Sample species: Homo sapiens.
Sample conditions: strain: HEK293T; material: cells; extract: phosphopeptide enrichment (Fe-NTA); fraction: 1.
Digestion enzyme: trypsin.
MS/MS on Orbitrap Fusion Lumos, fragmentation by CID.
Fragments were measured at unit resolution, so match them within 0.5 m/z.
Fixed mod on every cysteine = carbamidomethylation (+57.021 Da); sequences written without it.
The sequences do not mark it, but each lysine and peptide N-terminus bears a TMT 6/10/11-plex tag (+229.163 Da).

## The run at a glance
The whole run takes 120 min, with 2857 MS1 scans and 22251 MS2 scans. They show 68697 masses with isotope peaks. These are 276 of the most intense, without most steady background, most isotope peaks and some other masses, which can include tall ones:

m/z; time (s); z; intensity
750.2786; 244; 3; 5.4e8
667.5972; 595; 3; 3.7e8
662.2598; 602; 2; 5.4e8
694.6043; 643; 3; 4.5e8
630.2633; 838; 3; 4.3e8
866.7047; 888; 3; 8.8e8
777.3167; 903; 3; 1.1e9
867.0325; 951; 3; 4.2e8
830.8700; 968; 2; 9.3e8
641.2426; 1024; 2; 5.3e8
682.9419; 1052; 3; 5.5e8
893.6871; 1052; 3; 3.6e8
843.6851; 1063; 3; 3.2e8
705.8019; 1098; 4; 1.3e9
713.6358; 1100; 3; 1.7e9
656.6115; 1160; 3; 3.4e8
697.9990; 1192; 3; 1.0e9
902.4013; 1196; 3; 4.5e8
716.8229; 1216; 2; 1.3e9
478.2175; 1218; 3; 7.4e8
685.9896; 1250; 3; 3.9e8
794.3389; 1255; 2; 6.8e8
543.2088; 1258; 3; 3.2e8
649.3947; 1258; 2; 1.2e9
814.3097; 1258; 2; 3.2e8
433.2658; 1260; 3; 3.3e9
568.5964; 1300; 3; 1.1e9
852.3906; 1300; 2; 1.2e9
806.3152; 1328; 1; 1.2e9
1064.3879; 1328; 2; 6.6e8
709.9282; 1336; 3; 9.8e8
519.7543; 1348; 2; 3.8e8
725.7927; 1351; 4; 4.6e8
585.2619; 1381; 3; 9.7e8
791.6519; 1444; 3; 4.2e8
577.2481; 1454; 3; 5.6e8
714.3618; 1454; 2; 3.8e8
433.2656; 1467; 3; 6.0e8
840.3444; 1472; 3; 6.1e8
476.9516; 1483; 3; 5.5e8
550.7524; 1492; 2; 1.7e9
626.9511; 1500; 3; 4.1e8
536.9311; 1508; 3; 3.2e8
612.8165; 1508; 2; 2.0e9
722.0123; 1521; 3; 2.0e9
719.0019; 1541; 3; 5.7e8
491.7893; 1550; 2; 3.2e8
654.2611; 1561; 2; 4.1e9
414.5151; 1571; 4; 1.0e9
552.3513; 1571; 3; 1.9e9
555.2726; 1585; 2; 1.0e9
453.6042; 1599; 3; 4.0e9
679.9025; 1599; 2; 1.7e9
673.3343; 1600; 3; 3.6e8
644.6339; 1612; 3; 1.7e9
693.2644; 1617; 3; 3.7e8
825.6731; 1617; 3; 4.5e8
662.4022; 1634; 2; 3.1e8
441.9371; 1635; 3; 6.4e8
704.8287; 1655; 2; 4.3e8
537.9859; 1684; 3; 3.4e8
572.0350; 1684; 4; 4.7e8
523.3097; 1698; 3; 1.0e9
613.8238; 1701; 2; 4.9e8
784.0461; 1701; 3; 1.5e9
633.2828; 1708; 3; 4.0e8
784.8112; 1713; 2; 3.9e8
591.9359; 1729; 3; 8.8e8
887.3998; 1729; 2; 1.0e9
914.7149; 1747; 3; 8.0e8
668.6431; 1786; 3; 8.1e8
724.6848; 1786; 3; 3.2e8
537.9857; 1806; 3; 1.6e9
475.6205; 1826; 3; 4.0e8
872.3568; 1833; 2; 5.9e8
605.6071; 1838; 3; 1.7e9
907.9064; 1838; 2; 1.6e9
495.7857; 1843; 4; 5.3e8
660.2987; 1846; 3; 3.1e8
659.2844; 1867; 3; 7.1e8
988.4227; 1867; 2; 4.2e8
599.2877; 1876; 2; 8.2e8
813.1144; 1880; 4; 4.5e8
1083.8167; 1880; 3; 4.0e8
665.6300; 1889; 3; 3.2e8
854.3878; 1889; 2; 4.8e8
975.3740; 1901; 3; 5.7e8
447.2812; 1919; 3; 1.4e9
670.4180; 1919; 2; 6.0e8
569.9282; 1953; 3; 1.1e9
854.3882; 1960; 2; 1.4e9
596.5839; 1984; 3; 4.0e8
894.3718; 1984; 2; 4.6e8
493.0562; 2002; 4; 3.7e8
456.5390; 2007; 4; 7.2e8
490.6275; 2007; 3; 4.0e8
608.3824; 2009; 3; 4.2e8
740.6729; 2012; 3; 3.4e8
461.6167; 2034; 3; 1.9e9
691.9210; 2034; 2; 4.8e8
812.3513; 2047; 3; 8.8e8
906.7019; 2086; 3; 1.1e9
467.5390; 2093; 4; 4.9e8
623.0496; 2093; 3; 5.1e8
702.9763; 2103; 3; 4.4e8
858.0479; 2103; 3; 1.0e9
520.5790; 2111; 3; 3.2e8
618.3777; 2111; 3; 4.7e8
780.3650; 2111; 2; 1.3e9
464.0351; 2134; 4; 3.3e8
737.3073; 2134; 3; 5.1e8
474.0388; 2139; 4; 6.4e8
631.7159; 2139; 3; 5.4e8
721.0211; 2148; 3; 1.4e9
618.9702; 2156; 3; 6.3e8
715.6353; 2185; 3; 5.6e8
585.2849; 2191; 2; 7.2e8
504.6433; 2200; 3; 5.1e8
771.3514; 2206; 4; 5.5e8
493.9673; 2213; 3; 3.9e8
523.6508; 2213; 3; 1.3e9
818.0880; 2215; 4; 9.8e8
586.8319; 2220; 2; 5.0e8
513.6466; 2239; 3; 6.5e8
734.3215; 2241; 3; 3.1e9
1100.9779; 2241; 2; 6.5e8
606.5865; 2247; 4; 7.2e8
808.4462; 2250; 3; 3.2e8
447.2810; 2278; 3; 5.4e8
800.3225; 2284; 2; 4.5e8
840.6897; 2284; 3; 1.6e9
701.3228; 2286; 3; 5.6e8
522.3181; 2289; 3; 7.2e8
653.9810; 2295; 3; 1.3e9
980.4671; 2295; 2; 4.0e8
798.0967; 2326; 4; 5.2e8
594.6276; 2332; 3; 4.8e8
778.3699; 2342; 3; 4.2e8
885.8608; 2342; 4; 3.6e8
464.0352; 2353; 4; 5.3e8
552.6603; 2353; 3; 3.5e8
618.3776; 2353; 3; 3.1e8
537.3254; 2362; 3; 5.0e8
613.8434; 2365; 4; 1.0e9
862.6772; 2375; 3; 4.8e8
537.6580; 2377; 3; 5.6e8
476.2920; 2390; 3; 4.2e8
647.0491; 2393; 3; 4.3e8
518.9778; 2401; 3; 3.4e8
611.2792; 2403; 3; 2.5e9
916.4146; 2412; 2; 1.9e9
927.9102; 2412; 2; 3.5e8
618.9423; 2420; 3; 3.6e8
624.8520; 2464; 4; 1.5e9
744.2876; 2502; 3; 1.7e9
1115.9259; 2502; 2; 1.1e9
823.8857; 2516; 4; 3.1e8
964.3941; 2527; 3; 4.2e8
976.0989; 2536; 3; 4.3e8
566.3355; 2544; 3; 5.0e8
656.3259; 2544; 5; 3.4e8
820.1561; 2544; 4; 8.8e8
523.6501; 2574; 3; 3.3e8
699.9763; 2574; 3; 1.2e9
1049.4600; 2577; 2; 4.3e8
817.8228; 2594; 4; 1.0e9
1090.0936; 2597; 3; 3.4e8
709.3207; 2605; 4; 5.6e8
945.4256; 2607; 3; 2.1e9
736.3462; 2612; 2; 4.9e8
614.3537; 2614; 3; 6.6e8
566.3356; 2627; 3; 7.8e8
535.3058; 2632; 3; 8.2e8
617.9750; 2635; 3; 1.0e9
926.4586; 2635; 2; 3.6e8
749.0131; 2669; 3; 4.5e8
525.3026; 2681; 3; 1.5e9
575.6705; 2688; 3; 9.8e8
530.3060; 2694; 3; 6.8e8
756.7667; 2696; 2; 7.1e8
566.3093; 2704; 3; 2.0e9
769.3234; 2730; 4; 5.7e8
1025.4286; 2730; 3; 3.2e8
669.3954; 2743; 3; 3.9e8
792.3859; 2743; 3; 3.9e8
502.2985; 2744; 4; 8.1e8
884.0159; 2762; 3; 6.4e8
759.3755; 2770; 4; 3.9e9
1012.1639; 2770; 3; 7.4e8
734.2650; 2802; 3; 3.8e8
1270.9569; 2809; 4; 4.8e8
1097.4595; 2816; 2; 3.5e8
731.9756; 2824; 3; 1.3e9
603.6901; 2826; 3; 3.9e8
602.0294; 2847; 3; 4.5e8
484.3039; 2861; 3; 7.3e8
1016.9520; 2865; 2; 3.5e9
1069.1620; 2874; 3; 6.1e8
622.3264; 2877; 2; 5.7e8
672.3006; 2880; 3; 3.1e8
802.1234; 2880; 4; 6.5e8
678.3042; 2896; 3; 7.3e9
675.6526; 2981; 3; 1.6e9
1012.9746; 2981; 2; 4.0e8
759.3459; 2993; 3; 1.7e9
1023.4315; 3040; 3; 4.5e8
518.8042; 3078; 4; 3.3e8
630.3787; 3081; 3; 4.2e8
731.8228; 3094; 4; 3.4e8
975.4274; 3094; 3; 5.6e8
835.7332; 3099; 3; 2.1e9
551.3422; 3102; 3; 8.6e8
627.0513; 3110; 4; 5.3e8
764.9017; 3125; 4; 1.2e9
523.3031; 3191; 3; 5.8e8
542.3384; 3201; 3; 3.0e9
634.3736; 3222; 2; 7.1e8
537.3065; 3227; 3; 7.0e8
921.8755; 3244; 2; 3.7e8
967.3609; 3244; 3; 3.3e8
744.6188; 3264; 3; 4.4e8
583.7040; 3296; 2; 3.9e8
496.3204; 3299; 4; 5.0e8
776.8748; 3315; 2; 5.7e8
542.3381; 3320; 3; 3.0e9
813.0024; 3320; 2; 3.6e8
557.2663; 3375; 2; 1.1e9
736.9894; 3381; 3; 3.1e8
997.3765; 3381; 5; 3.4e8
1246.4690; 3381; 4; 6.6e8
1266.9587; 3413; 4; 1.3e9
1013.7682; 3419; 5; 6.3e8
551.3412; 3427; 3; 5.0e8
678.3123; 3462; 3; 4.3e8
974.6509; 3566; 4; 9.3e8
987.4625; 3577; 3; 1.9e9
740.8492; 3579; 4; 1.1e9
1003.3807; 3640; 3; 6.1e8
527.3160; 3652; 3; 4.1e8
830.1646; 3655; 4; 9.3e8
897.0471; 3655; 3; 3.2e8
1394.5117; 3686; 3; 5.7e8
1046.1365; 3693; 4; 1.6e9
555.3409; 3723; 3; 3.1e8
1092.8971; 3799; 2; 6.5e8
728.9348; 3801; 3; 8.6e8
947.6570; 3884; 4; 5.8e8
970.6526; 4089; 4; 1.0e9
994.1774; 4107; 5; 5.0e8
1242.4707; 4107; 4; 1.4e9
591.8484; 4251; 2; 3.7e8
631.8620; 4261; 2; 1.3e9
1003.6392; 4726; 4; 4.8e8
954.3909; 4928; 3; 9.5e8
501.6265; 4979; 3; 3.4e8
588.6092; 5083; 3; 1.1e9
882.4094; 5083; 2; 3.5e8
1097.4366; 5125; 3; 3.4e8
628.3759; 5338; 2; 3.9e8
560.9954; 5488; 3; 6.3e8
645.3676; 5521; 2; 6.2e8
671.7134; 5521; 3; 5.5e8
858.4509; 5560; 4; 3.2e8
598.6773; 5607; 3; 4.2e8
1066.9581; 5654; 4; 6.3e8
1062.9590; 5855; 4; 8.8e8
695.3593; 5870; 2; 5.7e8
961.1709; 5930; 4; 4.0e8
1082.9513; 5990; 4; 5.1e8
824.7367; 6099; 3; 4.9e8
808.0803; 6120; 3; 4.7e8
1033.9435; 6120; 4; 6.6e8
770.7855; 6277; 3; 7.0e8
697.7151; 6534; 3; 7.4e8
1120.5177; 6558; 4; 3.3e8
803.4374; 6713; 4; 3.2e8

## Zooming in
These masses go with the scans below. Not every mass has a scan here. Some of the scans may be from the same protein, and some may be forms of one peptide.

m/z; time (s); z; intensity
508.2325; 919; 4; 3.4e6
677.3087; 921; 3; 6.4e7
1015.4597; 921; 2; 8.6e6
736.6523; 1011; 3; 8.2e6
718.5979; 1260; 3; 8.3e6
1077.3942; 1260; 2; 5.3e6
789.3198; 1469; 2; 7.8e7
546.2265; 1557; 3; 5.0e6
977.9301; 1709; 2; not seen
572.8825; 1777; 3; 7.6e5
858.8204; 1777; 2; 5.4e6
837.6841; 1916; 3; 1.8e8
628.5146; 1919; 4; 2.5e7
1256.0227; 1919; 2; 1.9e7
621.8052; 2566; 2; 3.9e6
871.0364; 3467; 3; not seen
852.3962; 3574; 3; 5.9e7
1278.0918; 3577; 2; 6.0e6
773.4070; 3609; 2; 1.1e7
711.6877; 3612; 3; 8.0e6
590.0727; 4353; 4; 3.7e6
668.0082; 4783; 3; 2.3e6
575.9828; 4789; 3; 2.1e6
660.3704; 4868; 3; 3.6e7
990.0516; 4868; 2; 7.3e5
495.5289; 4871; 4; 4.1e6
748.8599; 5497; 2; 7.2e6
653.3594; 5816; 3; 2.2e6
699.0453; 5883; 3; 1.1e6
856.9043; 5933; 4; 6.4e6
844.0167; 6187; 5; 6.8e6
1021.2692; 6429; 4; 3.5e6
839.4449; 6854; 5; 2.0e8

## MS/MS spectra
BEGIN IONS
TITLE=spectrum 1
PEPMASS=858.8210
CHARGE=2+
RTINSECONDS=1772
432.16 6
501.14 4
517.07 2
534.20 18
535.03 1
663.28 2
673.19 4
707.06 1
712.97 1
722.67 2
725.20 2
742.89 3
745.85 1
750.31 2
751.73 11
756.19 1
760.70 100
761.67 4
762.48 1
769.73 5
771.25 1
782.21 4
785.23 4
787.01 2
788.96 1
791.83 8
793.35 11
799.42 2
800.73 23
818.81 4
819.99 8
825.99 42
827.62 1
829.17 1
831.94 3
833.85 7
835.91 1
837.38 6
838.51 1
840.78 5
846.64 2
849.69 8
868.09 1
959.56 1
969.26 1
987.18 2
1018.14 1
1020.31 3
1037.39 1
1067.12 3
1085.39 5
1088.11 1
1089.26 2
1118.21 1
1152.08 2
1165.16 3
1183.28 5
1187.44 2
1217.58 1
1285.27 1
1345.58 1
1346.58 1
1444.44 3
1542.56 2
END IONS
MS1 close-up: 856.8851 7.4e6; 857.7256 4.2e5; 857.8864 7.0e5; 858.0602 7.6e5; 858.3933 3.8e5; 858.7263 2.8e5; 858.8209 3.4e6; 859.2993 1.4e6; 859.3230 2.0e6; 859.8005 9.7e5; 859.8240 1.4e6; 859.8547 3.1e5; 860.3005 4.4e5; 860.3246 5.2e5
Leading candidate: SDS[Phospho]GGS[Phospho]SSEPFDR
Chance of being right: 85%
Close rivals: SDS[Phospho]GGSS[Phospho]SEPFDR 5%
Positional isomers that this scan does not fully resolve.
Source protein: Protein PRRC2A (PRRC2A, P48634)
Assignments, assuming the first:
y4	534.20
precursor-H2O++	849.69
b2	432.16
y7	837.38
b9-H3PO4	1085.39
b9	1183.28
b3-H3PO4	501.14
b6-H3PO4	782.21
b9-H2O	1165.16
y10-H3PO4	1020.31
b12-H3PO4	1444.44
y6	750.31
y5	663.28
y8-NH3	987.18
y11-H3PO4	1187.44
y4 13C	535.03
y7 13C	838.51

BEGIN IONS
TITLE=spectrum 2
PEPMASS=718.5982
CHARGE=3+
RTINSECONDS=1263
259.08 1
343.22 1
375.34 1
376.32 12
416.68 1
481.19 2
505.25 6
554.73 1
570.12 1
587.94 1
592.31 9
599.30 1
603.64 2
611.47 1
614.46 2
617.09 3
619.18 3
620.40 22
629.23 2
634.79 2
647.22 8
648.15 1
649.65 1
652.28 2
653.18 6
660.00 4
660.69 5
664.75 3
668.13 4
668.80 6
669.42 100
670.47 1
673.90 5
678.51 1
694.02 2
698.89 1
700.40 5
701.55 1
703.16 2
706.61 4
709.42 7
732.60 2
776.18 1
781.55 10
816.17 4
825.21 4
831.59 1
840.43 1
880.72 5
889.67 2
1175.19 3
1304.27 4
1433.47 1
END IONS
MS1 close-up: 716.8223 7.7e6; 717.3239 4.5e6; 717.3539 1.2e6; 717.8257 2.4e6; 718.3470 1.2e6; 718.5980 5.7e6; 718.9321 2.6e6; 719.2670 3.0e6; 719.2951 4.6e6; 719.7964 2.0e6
Leading candidate: AES[Phospho]S[Phospho]S[Phospho]DEEEESEK
Chance of being right: 85%
Source protein: PH-interacting protein (PHIP, Q8WWQ0)
Assignments:
y1	376.32
b10++	781.55
y3	592.31
y9-H3PO4++	647.22
y2	505.25
b12-H2O++	880.72
b11++	825.21
b11-H2O++	816.17
b9-H3PO4++	668.13
b8	1304.27
b7	1175.19
b12++	889.67
b10-H3PO4++	732.60

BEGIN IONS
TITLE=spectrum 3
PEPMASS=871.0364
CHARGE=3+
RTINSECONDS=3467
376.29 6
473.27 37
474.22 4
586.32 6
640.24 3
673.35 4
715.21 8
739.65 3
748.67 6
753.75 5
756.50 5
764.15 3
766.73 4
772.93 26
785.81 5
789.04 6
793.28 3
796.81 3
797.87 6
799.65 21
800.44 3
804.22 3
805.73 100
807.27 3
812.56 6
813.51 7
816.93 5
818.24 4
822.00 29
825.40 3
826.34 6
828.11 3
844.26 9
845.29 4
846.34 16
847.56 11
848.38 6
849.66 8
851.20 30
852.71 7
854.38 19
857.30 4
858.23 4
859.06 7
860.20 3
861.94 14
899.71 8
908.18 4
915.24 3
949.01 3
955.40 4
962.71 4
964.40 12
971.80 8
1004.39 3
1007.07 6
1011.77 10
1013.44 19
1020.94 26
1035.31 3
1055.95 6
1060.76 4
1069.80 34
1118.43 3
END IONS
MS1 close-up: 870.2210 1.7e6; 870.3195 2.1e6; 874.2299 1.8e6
Leading candidate: TAS[Phospho]ETRS[Phospho]EGS[Phospho]EYEEIPK
Chance of being right: 35%
Close rivals: T[Phospho]ASETRS[Phospho]EGS[Phospho]EYEEIPK 10%; TASET[Phospho]RS[Phospho]EGS[Phospho]EYEEIPK 10%; TAS[Phospho]ET[Phospho]RSEGS[Phospho]EYEEIPK 10%
Positional isomers that this scan does not fully resolve.
Source protein: Protein PRRC2A (PRRC2A, P48634), if the peptide is right
Assignments, assuming the first:
y2	473.27
b15++	1069.80
b15-H3PO4++	1020.94
b14++	1013.44
b14-H3PO4++	964.40
y5	844.26
y4	715.21
b13-H3PO4++	899.71
y1	376.29
y3	586.32
y5-H2O	826.34
b11-H3PO4++	753.75
b6-H3PO4	857.30
b6	955.40
y2 13C	474.22
y5 13C	845.29

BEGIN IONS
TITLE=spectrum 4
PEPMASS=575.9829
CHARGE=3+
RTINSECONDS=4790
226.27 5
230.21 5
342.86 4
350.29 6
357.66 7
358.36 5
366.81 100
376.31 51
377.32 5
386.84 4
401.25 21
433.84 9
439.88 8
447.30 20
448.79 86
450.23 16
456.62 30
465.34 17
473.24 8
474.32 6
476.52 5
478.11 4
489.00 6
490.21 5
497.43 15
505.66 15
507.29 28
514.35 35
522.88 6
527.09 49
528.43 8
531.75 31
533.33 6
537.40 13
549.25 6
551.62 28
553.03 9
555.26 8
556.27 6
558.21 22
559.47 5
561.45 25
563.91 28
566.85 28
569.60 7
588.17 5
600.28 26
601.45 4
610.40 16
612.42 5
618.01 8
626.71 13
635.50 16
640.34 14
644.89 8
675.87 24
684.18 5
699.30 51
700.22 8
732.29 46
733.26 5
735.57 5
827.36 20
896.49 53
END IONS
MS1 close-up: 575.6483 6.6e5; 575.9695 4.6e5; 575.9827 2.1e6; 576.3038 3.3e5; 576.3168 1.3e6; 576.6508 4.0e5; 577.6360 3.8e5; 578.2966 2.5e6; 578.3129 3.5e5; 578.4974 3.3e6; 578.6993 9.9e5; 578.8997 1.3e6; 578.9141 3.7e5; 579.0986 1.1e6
Leading candidate: VSALVQS[Phospho]PQMK
Chance of being right: 99%
Source protein: Peroxisome proliferator-activated receptor gamma coactivator-related protein 1 (PPRC1, Q5VV67)
Assignments:
y4++	366.81
b7-H3PO4++	448.79
b7-H3PO4	896.49
y1	376.31
y10++ or b5	699.30
y4	732.29
y6++	514.35
y2	507.29
y7++	563.91
b4	600.28
b9-H3PO4++	561.45
b10++	675.87
y5-H3PO4++	401.25
b6	827.36
y6-H3PO4++	465.34
y3	635.50
b9++	610.40
y5++	450.23
b8-H3PO4++	497.43
b10-H3PO4++	626.71
b8-H2O++	537.40
b5++	350.29
y4 13C	733.26
y1 13C	377.32
b4 13C	601.45

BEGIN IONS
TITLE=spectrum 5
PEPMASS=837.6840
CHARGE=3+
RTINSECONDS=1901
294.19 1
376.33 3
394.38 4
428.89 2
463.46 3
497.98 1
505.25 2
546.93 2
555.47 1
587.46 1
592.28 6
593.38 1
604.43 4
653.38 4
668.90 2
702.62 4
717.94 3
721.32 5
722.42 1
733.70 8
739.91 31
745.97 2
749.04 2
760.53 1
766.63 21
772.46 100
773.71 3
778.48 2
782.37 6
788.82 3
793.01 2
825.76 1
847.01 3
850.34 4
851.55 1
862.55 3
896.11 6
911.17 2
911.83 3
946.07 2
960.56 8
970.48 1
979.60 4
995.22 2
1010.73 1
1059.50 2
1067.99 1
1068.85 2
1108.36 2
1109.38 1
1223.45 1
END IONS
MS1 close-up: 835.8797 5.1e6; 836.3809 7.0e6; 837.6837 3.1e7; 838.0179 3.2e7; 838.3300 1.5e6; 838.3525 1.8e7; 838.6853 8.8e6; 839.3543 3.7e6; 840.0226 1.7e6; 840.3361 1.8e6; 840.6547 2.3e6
Relative to scan 2, the neutral mass is about 357.26 Da heavier. Shared peaks include that scan's y1, y2 and y3. Shifted by that mass, divided by the ion's charge: scan 2's b10++ to 960.56 (b11++ here).
Leading candidate: KAES[Phospho]S[Phospho]S[Phospho]DEEEESEK
Chance of being right: 95%
Source protein: PH-interacting protein (PHIP, Q8WWQ0)
Assignments:
b8++	766.63
b11++	960.56
y3	592.28
b9-H3PO4++	782.37
y4	721.32
y5	850.34
b7-H3PO4++	653.38
b3++	394.38
b10-H3PO4++	847.01
b8-H3PO4++	717.94
y1	376.33
b11-H3PO4++	911.83
y2	505.25
y7	1108.36
b13-H2O++	1059.50
y3 13C	593.38
y7 13C	1109.38
y4 13C	722.42
y8	1223.45

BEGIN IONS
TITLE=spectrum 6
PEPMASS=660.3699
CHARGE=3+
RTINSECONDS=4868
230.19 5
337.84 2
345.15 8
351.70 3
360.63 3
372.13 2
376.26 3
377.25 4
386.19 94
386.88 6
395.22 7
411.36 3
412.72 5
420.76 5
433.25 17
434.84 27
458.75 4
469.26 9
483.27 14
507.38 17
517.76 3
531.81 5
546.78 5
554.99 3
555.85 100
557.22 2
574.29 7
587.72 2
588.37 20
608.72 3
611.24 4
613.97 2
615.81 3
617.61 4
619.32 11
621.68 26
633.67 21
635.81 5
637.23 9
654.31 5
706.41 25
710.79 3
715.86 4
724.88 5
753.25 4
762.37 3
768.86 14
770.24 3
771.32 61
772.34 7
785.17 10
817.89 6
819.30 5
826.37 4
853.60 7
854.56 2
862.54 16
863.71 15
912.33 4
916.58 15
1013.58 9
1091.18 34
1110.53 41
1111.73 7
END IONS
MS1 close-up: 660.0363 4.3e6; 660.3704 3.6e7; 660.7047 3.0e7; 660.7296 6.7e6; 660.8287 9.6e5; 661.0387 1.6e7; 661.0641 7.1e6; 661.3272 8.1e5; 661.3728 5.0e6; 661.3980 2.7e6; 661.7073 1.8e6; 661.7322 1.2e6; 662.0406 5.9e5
Leading candidate: DKS[Phospho]PPPLSWGK
Chance of being right: 99%
Source protein: Protein TASOR (TASOR, Q9UK61)
Assignments:
y8++	555.85
b3-H3PO4++	386.19
b3-H3PO4	771.32
y8	1110.53
b4-H3PO4++	434.84
y4	706.41
b7-H3PO4++	588.37
y2	433.25
y7++	507.38
y6	916.58
y10-H3PO4++	768.86
b5-H3PO4++	483.27
y3	619.32
b7++	637.23
y7	1013.58
b1	345.15
y8 13C	1111.73
b3-H3PO4 13C	772.34
y10++	817.89
b6-H3PO4++	531.81
b9-H3PO4++	724.88
y6++	458.75
y1	376.26
b2++	351.70

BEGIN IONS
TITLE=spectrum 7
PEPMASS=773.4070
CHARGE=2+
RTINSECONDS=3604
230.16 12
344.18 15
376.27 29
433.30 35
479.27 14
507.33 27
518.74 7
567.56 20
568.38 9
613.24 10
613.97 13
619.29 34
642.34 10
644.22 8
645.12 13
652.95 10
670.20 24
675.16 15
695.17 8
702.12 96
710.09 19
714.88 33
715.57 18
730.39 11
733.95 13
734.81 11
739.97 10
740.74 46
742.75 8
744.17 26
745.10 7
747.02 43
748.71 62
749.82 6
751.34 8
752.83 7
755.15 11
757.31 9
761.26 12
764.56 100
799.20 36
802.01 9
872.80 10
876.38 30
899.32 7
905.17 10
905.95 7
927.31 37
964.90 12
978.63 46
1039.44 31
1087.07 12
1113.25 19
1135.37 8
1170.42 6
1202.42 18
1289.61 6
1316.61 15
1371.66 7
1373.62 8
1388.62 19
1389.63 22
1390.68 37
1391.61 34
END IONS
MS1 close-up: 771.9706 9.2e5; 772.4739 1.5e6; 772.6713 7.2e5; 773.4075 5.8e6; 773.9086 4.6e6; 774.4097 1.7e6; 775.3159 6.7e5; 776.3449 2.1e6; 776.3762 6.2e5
Leading candidate: NYYEQWGK
Chance of being right: 99%
Source protein: Heterogeneous nuclear ribonucleoproteins A2/B1 (HNRNPA2B1, P22626)
Assignments:
precursor-H2O++	764.56
y4	747.02
b5	927.31
b4	799.20
y2	433.30
y3	619.29
y6	1039.44
y5	876.38
y1	376.27
b2	507.33
b3	670.20
b6	1113.25
y7	1202.42
b1	344.18
a2	479.27
y4-NH3	730.39
a3	642.34
a5	899.32
b7	1170.42

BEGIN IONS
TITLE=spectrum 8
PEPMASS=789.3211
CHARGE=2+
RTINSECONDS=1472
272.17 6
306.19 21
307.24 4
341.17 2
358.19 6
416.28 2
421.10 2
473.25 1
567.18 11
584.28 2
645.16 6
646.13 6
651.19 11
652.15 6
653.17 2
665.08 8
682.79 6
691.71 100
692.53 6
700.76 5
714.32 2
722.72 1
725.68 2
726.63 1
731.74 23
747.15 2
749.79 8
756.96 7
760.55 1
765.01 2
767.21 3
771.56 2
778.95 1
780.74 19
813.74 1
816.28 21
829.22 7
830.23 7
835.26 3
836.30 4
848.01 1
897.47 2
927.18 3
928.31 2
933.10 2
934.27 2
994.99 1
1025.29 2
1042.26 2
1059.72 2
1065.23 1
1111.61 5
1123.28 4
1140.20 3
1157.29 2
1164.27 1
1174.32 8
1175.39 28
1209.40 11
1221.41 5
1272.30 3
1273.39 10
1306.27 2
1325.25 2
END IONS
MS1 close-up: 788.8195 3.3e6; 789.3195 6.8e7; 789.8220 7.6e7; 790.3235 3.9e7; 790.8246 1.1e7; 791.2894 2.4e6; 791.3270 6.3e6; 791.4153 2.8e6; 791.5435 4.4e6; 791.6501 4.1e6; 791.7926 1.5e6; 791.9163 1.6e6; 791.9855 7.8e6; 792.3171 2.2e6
Leading candidate: SVGGDS[Phospho]DTEDMR
Chance of being right: 95%
Source protein: Protein TASOR (TASOR, Q9UK61)
Assignments:
y2	306.19
y5	651.19
b10-H3PO4	1174.32
b7-H3PO4	829.22
y5 13C	652.15
b5	645.16
y7-H3PO4	835.26
b10	1272.30
b7	927.18
b2	416.28
b9	1157.29
b7 13C	928.31
b6-H3PO4	714.32

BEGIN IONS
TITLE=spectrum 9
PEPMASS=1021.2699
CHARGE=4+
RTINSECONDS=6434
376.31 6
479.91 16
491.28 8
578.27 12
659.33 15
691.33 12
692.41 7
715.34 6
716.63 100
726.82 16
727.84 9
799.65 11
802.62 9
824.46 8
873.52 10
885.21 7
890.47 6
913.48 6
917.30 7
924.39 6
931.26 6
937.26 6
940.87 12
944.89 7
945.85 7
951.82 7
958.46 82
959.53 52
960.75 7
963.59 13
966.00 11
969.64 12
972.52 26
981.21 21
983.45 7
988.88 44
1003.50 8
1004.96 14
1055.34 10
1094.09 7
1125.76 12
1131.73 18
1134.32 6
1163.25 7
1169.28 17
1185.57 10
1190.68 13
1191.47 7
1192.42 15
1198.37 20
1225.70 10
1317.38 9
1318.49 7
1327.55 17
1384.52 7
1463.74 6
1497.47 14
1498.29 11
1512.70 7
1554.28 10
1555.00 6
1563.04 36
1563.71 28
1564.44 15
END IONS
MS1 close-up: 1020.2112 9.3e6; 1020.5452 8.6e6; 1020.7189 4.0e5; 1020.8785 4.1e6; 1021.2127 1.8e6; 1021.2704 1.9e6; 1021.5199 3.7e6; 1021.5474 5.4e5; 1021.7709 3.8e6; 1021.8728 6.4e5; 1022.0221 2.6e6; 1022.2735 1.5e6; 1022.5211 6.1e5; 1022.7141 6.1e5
Leading candidate: KGDGTQNSANPSPSGGDSALSGELS[Phospho]ASLPGLLSDK
Chance of being right: 25%
Close rivals: KGDGTQNSANPSPSGGDSALSGELSAS[Phospho]LPGLLSDK 20%; KGDGTQNSANPS[Phospho]PSGGDSALSGELSASLPGLLSDK 20%; KGDGTQNSANPSPSGGDS[Phospho]ALSGELSASLPGLLSDK 5%
Positional isomers that this scan does not fully resolve.
Source protein: Histone-lysine N-methyltransferase, H3 lysine-36 specific (NSD1, Q96L73), if the peptide is right
Assignments, assuming the first:
b10++	716.63
y7	958.46
y7 13C	959.53
b28++	1563.04
y7++	479.91
b9++	659.33
y4	691.33
y3	578.27
y2	491.28
b19++	1094.09
b5	917.30
y1	376.31

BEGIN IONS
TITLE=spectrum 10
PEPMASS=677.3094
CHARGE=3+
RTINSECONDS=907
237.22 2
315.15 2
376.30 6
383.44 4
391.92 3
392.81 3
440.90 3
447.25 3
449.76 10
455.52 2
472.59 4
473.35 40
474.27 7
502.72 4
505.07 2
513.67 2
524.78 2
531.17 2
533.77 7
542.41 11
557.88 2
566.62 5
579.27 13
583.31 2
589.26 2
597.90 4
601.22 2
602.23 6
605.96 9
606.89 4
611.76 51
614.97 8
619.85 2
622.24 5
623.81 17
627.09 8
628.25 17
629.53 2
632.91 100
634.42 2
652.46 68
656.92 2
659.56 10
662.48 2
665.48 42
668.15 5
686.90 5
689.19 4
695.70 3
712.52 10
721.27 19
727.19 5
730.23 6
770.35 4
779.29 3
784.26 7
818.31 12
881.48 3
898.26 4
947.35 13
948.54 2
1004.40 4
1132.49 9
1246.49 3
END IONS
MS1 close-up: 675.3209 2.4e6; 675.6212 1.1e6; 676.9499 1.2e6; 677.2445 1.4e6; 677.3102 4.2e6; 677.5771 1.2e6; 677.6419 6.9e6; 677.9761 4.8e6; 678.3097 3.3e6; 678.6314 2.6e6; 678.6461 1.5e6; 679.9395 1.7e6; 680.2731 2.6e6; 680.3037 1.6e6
Leading candidate: GDEASEEGQNGSS[Phospho]PK
Chance of being right: 95%
Source protein: Alpha-adducin (ADD1, P35611)
Assignments:
b11++	652.46
y2	473.35
b10++	623.81
b7	947.35
b6	818.31
y8++ or y3-H3PO4	542.41
y6++	449.76
b9	1132.49
b10-H2O++	614.97
y5	784.26
b4	602.23
b13-H3PO4++	730.23
y1	376.30
y4	727.19
b8++	502.72
b5	689.19
b13-H2O++	770.35
b8	1004.40
y6	898.26
y5++	392.81
b10	1246.49
y7++	513.67
b3	531.17
b7 13C	948.54

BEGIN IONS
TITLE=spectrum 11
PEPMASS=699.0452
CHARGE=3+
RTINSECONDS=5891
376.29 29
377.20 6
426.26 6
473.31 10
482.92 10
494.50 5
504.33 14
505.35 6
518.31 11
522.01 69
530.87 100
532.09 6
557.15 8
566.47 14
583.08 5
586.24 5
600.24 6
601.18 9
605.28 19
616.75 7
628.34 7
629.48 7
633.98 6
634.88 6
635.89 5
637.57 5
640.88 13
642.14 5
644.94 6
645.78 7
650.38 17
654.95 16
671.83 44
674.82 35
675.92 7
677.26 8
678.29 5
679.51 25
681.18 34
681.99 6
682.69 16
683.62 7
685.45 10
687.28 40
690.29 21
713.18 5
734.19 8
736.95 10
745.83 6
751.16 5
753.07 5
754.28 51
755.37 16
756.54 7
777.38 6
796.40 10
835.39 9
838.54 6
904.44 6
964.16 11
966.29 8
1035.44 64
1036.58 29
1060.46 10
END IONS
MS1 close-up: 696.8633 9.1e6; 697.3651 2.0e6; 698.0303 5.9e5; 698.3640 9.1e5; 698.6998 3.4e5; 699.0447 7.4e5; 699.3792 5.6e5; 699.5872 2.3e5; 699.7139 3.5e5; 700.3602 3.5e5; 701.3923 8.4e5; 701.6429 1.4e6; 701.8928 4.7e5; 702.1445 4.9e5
Leading candidate: S[Phospho]PFLPLAPQTETQK
Chance of being right: 99%
Source protein: Histone-lysine N-methyltransferase, H3 lysine-36 specific (NSD1, Q96L73)
Assignments:
y7++	530.87
b7	1035.44
b4	754.28
y10++	671.83
b10++	681.18
y1	376.29
b7 13C	1036.58
y3	605.28
b4 13C	755.37
y2	504.33
y8++	566.47
b7++	518.31
b11-H2O++	736.95
y7	1060.46
b12++	796.40
y5	835.39
y4	734.19
b11++	745.83
y2 13C	505.35
y1 13C	377.20

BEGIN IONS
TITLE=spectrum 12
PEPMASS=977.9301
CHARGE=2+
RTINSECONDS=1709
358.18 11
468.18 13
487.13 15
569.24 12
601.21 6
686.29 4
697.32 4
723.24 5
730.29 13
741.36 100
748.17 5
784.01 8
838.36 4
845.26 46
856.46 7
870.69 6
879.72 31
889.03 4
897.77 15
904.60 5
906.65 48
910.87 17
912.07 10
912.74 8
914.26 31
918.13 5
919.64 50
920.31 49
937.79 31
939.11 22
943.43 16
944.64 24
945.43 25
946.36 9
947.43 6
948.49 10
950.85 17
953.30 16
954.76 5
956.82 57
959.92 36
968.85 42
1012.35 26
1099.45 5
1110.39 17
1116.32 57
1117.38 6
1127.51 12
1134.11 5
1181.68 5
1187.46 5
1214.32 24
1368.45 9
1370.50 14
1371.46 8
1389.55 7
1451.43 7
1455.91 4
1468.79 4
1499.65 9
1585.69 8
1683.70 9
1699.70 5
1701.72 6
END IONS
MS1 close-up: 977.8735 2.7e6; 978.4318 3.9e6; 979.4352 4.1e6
Leading candidate: QENEDS[Phospho]SDATTPVPR
Chance of being right: 90%
Close rivals: QENEDSS[Phospho]DATTPVPR 5%
Positional isomers that this scan does not fully resolve.
Source protein: Nuclear factor related to kappa-B-binding protein (NFRKB, Q6P4R8)
Assignments, assuming the first:
y7	741.36
b8-H3PO4	1116.32
b5	845.26
precursor-H2O++	968.85
b6-H3PO4	914.26
b6	1012.35
b8	1214.32
y10	1110.39
y9	943.43
b2	487.13
y13-H3PO4	1370.50
y4	468.18
b4	730.29
y11-H3PO4	1127.51
y5	569.24
b1	358.18
b13	1683.70
b10-H2O	1368.45
y14-H3PO4	1499.65
b13-H3PO4	1585.69
y13-H3PO4 13C	1371.46
b11-H3PO4	1389.55
y13-NH3	1451.43
y8	856.46
b3	601.21
b8-H3PO4 13C	1117.38
b9-H3PO4	1187.46
y7-H2O	723.24
b7	1099.45
y8-H2O	838.36

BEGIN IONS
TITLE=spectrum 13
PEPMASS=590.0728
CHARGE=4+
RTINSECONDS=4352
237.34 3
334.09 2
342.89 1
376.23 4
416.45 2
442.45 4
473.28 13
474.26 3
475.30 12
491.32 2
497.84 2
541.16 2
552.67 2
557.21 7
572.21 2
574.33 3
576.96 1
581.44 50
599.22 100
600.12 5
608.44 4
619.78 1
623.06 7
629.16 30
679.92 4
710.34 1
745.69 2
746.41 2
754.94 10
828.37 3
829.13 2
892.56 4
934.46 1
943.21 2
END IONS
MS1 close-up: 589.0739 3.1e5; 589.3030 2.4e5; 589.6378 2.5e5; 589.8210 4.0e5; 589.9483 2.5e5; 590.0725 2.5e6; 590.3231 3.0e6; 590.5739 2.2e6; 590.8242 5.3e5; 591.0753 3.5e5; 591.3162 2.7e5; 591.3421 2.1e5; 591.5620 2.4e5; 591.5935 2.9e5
Leading candidate: KLNS[Phospho]PEETAFQTPK
Chance of being right: 98%
Source protein: Nucleoporin NDC1 (NDC1, Q9BTX1)
Assignments:
y2	473.28
b9++	754.94
y1	376.23
b4-H3PO4++	442.45
y10-H2O++	679.92
b11++	892.56
b10++	828.37
y3	574.33
y2 13C	474.26
y2++	237.34

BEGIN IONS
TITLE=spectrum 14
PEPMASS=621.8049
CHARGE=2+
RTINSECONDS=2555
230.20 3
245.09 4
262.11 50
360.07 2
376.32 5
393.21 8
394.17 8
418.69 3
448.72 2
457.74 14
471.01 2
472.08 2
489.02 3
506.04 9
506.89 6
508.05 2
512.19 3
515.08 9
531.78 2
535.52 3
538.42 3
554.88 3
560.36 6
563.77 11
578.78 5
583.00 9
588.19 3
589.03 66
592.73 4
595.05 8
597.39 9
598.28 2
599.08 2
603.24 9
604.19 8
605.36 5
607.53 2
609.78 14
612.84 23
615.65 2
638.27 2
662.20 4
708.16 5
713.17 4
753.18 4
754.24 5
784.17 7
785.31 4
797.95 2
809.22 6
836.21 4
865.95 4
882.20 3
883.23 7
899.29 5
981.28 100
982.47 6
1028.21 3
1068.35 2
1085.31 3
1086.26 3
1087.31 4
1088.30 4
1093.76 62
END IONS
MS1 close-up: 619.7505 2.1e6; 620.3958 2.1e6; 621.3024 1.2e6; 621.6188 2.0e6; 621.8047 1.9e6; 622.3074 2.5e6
Leading candidate: GGNFGFGDSR
Chance of being right: 95%
Source protein: Heterogeneous nuclear ribonucleoproteins A2/B1 (HNRNPA2B1, P22626)
Assignments:
b8	981.28
y2	262.11
precursor-H2O++	612.84
b6	809.22
b8 13C	982.47
y8	899.29
b5	662.20
b4-NH3	588.19
y8-NH3	882.20
y3-NH3	360.07
b9	1068.35
y6	638.27

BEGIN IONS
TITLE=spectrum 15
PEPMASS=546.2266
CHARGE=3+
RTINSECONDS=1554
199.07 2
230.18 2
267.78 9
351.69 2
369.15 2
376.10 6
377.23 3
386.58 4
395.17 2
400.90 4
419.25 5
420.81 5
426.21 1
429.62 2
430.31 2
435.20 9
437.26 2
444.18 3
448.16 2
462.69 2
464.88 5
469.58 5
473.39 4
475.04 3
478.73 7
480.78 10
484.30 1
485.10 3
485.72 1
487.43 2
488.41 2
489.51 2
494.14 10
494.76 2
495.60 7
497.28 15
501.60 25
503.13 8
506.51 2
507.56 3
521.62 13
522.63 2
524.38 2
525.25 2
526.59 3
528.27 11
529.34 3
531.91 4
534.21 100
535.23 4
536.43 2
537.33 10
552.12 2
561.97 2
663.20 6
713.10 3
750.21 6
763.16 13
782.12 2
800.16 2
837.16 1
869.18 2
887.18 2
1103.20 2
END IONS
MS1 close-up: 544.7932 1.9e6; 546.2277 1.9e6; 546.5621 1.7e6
Relative to scan 1, the neutral mass is about 79.97 Da lighter. The peaks in common include that scan's y4, y5 and y6. Shifted by that mass: scan 1's b9 to 1103.20.
Leading candidate: SDS[Phospho]GGSSSEPFDR
Chance of being right: 55%
Close rivals: S[Phospho]DSGGSSSEPFDR 40%
Positional isomers that this scan does not fully resolve.
Source protein: Protein PRRC2A (PRRC2A, P48634)
Assignments, assuming the first:
y4	534.21
b7-H2O++	435.20
y4++	267.78
b9-H3PO4++	503.13
b8-H2O++	478.73
y6	750.21
y5	663.20
y4 13C	535.23
b7++	444.18
b5	713.10
b6	800.16
y8++	462.69
b7	887.18
b9	1103.20

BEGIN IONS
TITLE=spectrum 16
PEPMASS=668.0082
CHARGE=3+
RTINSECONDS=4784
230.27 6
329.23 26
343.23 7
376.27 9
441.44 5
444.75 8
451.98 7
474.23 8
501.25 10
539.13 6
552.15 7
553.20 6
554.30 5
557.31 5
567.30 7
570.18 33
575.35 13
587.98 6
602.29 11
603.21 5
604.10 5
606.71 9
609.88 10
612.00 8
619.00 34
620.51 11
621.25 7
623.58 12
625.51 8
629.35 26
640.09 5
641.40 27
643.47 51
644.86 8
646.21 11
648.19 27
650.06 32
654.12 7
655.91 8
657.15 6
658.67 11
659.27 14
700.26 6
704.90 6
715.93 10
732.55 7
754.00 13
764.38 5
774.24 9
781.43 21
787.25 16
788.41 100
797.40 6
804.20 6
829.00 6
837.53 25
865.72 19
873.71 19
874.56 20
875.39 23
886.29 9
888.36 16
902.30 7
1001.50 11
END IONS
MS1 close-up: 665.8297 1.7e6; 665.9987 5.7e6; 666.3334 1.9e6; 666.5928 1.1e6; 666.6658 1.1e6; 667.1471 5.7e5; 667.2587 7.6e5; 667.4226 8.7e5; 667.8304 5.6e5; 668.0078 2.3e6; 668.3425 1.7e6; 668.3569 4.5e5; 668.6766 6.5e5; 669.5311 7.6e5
Leading candidate: LMTAQNLVSYRS[Phospho]PGR
Chance of being right: 99%
Source protein: Histone-lysine N-methyltransferase, H3 lysine-36 specific (NSD1, Q96L73)
Assignments:
b12-H3PO4++	788.41
y3	329.23
b12++	837.53
y14-H3PO4++	781.43
b14-H3PO4++	865.72
b6	888.36
b11++	754.00
b3	575.35
y8 or b7	1001.50
y13-H3PO4++	715.93
y8++ or b7++	501.25
b13++	886.29
b2	474.23
y7	902.30
b1	343.23
y6-H2O	797.40
b3-H2O	557.31

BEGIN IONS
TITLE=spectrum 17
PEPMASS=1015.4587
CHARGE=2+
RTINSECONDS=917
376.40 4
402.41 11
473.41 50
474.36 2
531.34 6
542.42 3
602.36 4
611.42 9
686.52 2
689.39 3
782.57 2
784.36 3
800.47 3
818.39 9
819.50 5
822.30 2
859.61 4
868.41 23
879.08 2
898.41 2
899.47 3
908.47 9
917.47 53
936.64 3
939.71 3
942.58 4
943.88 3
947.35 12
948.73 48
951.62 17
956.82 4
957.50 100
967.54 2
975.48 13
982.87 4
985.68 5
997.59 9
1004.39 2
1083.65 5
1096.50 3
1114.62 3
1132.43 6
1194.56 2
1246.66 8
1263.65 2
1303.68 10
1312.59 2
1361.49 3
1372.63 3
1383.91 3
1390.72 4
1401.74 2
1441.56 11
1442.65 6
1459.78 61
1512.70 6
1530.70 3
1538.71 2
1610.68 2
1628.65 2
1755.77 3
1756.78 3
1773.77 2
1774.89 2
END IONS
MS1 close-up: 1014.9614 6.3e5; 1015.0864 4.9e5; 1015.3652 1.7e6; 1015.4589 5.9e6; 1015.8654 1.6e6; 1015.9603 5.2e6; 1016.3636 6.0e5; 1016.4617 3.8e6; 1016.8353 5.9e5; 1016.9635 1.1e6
Same neutral mass as scan 10, at another charge and at about the same time. Shared peaks include scan 10's b7, b8, b9, b10, y1, y2, y5 and y6.
Leading candidate: GDEASEEGQNGSS[Phospho]PK
Chance of being right: 95%
Source protein: Alpha-adducin (ADD1, P35611)
Assignments:
b13-H3PO4	1459.78
y2	473.41
b7	947.35
b2	402.41
b11	1303.68
b6	818.39
b10	1246.66
b9	1132.43
b3	531.34
y8	1083.65
y8-H3PO4	985.68
b6 13C	819.50
y1	376.40
b12	1390.72
b4	602.36
y5	784.36
y13-H3PO4	1530.70
b5	689.39
y3-H3PO4	542.42
b12-H2O	1372.63
b8	1004.39
y5-H3PO4	686.52
y13	1628.65
y2 13C	474.36
y13-H2O	1610.68
y12-H3PO4	1401.74
y6	898.41
y9-H2O	1194.56

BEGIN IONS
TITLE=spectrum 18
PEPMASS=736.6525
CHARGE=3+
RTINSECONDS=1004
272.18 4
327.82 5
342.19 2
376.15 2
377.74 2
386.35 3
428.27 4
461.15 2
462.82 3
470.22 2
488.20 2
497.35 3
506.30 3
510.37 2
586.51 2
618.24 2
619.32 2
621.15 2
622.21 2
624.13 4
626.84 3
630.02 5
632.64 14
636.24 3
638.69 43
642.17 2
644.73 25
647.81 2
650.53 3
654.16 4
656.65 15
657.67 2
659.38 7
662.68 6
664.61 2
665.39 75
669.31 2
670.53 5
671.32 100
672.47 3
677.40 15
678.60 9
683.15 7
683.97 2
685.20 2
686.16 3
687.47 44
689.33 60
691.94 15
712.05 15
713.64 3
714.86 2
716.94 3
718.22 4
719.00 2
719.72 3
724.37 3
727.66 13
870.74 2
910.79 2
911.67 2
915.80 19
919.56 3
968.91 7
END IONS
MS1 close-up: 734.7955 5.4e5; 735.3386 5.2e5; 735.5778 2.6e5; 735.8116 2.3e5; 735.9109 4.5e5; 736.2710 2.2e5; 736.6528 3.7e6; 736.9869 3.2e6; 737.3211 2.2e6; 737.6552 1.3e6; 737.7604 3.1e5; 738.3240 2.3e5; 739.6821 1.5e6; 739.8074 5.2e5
Leading candidate: RPAEATS[Phospho]S[Phospho]PTS[Phospho]PERPR
Chance of being right: 30%
Close rivals: RPAEAT[Phospho]SS[Phospho]PTS[Phospho]PERPR 20%; RPAEAT[Phospho]S[Phospho]S[Phospho]PTSPERPR 10%; RPAEATS[Phospho]S[Phospho]PT[Phospho]SPERPR 10%
Positional isomers that this scan does not fully resolve.
Source protein: Multiple myeloma tumor-associated protein 2 (MMTAG2, Q9BU76), if the peptide is right
Assignments, assuming the first:
b4-H2O	665.39
y10++	677.40
y11++	727.66
y2	272.18
b1	386.35
b7-H3PO4++	462.82
y8++	510.37

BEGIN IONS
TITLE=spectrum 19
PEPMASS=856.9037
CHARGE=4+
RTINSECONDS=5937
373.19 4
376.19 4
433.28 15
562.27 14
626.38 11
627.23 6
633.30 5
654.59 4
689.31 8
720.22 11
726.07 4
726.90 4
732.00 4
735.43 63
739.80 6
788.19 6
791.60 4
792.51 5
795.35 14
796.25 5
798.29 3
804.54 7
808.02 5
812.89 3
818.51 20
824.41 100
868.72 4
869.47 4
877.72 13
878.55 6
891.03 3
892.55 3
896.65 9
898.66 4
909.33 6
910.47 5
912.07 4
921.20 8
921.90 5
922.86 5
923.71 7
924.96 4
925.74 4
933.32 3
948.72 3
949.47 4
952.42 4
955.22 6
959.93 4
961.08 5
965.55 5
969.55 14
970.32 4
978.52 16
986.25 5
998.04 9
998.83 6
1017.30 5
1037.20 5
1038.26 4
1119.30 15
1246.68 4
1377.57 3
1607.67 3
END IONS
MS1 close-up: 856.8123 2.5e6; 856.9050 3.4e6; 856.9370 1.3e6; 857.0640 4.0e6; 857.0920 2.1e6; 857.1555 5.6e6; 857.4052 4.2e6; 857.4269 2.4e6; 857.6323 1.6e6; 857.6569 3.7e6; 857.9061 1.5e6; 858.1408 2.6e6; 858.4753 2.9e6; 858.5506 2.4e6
Leading candidate: LWTSASDQQMTEFSNPS[Phospho]PSTSISAEGK
Chance of being right: 35%
Close rivals: LWTSASDQQMTEFSNPSPSTS[Phospho]ISAEGK 20%; LWTSASDQQMTEFSNPSPS[Phospho]TSISAEGK 15%; LWTSASDQQMTEFSNPSPST[Phospho]SISAEGK 10%
Positional isomers that this scan does not fully resolve.
Source protein: Nucleoporin NDC1 (NDC1, Q9BTX1)
Assignments, assuming the first:
y12++	735.43
b15++	978.52
y2	433.28
y3	562.27
b15-H2O++	969.55
b13++	877.72
y5	720.22
b14++	921.20
a4 or b10++	689.31
y15++	909.33
y4	633.30
y13++	792.51
b9	1246.68
y1	376.19
b10	1377.57
b12	1607.67

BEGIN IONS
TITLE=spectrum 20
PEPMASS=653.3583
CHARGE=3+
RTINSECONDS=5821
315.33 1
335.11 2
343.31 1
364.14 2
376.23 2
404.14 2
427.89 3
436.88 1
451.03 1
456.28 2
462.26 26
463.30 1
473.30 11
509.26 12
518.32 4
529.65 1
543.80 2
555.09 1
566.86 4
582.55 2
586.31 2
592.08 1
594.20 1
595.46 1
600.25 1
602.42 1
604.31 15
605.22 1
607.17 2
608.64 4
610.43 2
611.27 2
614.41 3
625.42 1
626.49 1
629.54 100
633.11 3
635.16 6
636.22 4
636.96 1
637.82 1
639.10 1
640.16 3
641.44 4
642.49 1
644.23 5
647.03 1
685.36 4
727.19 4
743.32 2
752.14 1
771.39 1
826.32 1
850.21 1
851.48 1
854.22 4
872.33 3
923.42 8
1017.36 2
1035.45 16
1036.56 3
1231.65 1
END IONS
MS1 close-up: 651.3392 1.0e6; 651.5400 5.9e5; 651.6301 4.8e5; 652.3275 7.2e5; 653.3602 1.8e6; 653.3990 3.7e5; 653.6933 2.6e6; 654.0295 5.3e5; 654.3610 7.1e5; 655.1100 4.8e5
Leading candidate: VLSLETYPVSS[Phospho]PK
Chance of being right: 95%
Source protein: Polyamine-transporting ATPase 13A3 (ATP13A3, Q9H7F0)
Assignments:
y4-H3PO4	629.54
y6++	462.26
b7	1035.45
b7-H2O++	509.26
y2	473.30
y6	923.42
b7++	518.32
b8++	566.86
y4	727.19
b7 13C	1036.56
a4	614.41
y3	640.16
b6	872.33
y1	376.23
y4++	364.14
y2-NH3	456.28

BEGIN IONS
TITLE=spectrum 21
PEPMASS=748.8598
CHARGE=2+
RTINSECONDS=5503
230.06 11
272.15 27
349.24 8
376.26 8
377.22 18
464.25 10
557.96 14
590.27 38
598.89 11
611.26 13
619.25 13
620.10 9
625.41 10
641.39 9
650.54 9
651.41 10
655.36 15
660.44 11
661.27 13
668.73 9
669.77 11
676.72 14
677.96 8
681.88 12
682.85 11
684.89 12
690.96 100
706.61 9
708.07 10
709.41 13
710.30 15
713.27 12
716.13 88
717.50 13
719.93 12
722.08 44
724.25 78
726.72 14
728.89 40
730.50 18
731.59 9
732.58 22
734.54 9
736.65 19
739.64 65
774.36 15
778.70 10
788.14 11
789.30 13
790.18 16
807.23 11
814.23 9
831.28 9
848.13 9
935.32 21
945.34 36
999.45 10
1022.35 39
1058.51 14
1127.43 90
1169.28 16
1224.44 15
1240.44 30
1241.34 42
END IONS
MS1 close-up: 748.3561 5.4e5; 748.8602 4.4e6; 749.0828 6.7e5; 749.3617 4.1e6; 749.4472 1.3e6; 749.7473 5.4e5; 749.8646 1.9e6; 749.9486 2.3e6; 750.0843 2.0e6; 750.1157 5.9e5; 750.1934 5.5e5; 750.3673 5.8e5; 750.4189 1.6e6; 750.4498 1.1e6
Leading candidate: FSFYGNLS[Phospho]PR
Chance of being right: 99%
Source protein: Signal-induced proliferation-associated 1-like protein 2 (SIPA1L2, Q9P2F8)
Assignments:
b8-H3PO4	1127.43
precursor-H2O++	739.64
y9-H3PO4	1022.35
b6	945.34
y2	272.15
y8-H3PO4	935.32
b1	377.22
b4	774.36
b7	1058.51
b3	611.26
y6-H3PO4	625.41
b2	464.25
b5	831.28
a1	349.24

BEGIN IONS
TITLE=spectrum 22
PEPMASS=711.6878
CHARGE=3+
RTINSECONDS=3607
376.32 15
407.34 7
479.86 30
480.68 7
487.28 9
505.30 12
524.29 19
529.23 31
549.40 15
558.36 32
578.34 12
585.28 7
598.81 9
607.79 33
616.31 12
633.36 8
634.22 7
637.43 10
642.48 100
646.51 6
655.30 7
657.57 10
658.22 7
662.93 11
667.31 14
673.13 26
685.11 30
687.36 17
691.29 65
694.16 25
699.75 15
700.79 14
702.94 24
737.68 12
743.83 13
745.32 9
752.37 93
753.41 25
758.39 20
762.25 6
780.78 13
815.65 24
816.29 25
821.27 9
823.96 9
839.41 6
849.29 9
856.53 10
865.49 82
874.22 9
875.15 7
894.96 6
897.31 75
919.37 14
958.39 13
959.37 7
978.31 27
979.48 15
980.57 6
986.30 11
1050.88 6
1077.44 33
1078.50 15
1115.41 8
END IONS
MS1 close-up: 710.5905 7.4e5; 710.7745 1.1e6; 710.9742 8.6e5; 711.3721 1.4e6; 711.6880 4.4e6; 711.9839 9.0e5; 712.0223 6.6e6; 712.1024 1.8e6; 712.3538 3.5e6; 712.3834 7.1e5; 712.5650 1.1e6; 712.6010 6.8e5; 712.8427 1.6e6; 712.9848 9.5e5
Leading candidate: GSISSTSEVHS[Phospho]PPNVGLR
Chance of being right: 98%
Source protein: PH-interacting protein (PHIP, Q8WWQ0)
Assignments:
b11-H3PO4++ or y11++	642.48
y7	752.37
b11++	691.29
b9	1077.44
b10++	607.79
y5	558.36
y9++ or y10-H3PO4++	529.23
y9-H3PO4++	479.86
b8	978.31
y7 13C	753.41
b9 13C	1078.50
b8 13C	979.48
y8	919.37
y9-H3PO4	958.39
y14++	780.78
y10++	578.34
y12-H3PO4++ or y6-H2O	637.43
y15++	823.96
b10-H2O++	598.81
b7	849.29
y8-H3PO4 or a7	821.27
b3	487.28
a5	633.36
y6	655.30
y9-H3PO4 13C	959.37
b15++	894.96
b6	762.25

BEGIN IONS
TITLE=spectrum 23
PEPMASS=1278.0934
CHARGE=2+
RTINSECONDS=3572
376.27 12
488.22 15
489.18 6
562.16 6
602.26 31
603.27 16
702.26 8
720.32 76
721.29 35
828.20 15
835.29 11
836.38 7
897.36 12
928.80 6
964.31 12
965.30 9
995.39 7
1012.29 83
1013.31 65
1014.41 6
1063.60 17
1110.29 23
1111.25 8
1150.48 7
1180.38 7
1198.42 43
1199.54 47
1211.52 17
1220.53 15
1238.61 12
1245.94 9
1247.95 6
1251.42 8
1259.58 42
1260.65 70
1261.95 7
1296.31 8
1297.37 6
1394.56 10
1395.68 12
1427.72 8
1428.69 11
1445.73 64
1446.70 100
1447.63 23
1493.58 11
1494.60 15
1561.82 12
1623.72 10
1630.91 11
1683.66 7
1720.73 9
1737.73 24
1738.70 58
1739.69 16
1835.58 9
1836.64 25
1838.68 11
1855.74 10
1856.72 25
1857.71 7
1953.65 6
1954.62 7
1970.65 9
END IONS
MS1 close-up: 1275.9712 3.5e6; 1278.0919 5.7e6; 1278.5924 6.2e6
Leading candidate: EENPES[Phospho]DGEPVVEDGTSVK
Chance of being right: 99%
Source protein: Golgin subfamily A member 4 (GOLGA4, Q13439)
Assignments:
b7-H3PO4	1012.29
y5	720.32
b7-H3PO4 13C	1013.31
y12	1445.73
b9-H3PO4	1198.42
y10	1259.58
y5 13C	721.29
b3	602.26
y15	1856.72
b14-H3PO4	1737.73
b7	1110.29
y8	1063.60
b3 13C	603.27
b2	488.22
b5	828.20
y1	376.27
y7	964.31
b6-H3PO4	897.36
y6	835.29
b12-H3PO4	1493.58
y15-H2O	1838.68
y12-NH3	1428.69
b11-H3PO4	1394.56
y16-H3PO4	1855.74
b14	1835.58
y7 13C	965.30
b13	1720.73
b7 13C	1111.25
b9	1296.31
y5-H2O	702.26
y12-H2O	1427.72
y15 13C	1857.71
y6 13C	836.38
b6	995.39
y16 13C	1954.62
b8-NH3	1150.48
y3	562.16
b9 13C	1297.37
b2 13C	489.18
y16	1953.65

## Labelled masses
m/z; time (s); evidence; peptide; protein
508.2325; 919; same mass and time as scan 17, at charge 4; GDEASEEGQNGSS[Phospho]PK; ADD1
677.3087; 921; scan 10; GDEASEEGQNGSS[Phospho]PK; ADD1
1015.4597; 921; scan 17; GDEASEEGQNGSS[Phospho]PK; ADD1
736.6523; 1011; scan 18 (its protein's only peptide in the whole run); RPAEATS[Phospho]S[Phospho]PTS[Phospho]PERPR (only a guess); MMTAG2, if the peptide is right (rests on one peptide)
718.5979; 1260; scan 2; AES[Phospho]S[Phospho]S[Phospho]DEEEESEK; PHIP
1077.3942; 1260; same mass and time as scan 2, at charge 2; AES[Phospho]S[Phospho]S[Phospho]DEEEESEK; PHIP
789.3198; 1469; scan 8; SVGGDS[Phospho]DTEDMR; TASOR
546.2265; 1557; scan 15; SDS[Phospho]GGSSSEPFDR (site uncertain); PRRC2A
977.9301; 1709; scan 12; QENEDS[Phospho]SDATTPVPR (site uncertain); NFRKB
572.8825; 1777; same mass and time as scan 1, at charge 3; SDS[Phospho]GGS[Phospho]SSEPFDR (site uncertain); PRRC2A
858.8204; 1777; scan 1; SDS[Phospho]GGS[Phospho]SSEPFDR (site uncertain); PRRC2A
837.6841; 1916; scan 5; KAES[Phospho]S[Phospho]S[Phospho]DEEEESEK; PHIP
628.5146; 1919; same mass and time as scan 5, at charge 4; KAES[Phospho]S[Phospho]S[Phospho]DEEEESEK; PHIP
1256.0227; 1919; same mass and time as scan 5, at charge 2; KAES[Phospho]S[Phospho]S[Phospho]DEEEESEK; PHIP
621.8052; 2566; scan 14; GGNFGFGDSR; HNRNPA2B1
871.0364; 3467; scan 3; TAS[Phospho]ETRS[Phospho]EGS[Phospho]EYEEIPK (only a guess); PRRC2A, if the peptide is right
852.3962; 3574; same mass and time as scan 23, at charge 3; EENPES[Phospho]DGEPVVEDGTSVK; GOLGA4
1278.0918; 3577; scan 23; EENPES[Phospho]DGEPVVEDGTSVK; GOLGA4
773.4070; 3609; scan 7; NYYEQWGK; HNRNPA2B1
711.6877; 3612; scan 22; GSISSTSEVHS[Phospho]PPNVGLR; PHIP
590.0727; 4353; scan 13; KLNS[Phospho]PEETAFQTPK; NDC1
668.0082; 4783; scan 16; LMTAQNLVSYRS[Phospho]PGR; NSD1
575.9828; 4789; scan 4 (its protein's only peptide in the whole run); VSALVQS[Phospho]PQMK; PPRC1 (rests on one peptide)
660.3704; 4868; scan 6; DKS[Phospho]PPPLSWGK; TASOR
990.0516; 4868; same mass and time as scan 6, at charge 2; DKS[Phospho]PPPLSWGK; TASOR
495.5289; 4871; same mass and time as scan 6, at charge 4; DKS[Phospho]PPPLSWGK; TASOR
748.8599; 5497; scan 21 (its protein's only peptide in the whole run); FSFYGNLS[Phospho]PR; SIPA1L2 (rests on one peptide)
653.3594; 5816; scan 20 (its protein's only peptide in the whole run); VLSLETYPVSS[Phospho]PK; ATP13A3 (rests on one peptide)
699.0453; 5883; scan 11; S[Phospho]PFLPLAPQTETQK; NSD1
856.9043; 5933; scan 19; LWTSASDQQMTEFSNPS[Phospho]PSTSISAEGK (site uncertain); NDC1
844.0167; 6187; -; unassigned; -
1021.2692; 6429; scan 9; KGDGTQNSANPSPSGGDSALSGELS[Phospho]ASLPGLLSDK (only a guess); NSD1, if the peptide is right
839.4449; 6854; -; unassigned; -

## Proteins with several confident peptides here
- Scans 2, 5 and 22: 3 peptides of PH-interacting protein (PHIP, Q8WWQ0). These scans cover residues 673-690 and 876-889 of its 1821 residues.
- Scans 6 and 8: 2 peptides of Protein TASOR (TASOR, Q9UK61). These scans cover residues 694-705 and 1649-1659 of its 1670 residues.
- Scans 7 and 14: 2 peptides of Heterogeneous nuclear ribonucleoproteins A2/B1 (HNRNPA2B1, P22626). These scans cover residues 39-46 and 204-213 of its 353 residues.
- Scans 11 and 16: 2 peptides of Histone-lysine N-methyltransferase, H3 lysine-36 specific (NSD1, Q96L73). These scans cover residues 224-237 and 927-941 of its 2696 residues. Scan 9 may belong here too.
- Scans 13 and 19: 2 peptides of Nucleoporin NDC1 (NDC1, Q9BTX1). These scans cover residues 403-416 and 484-510 of its 674 residues.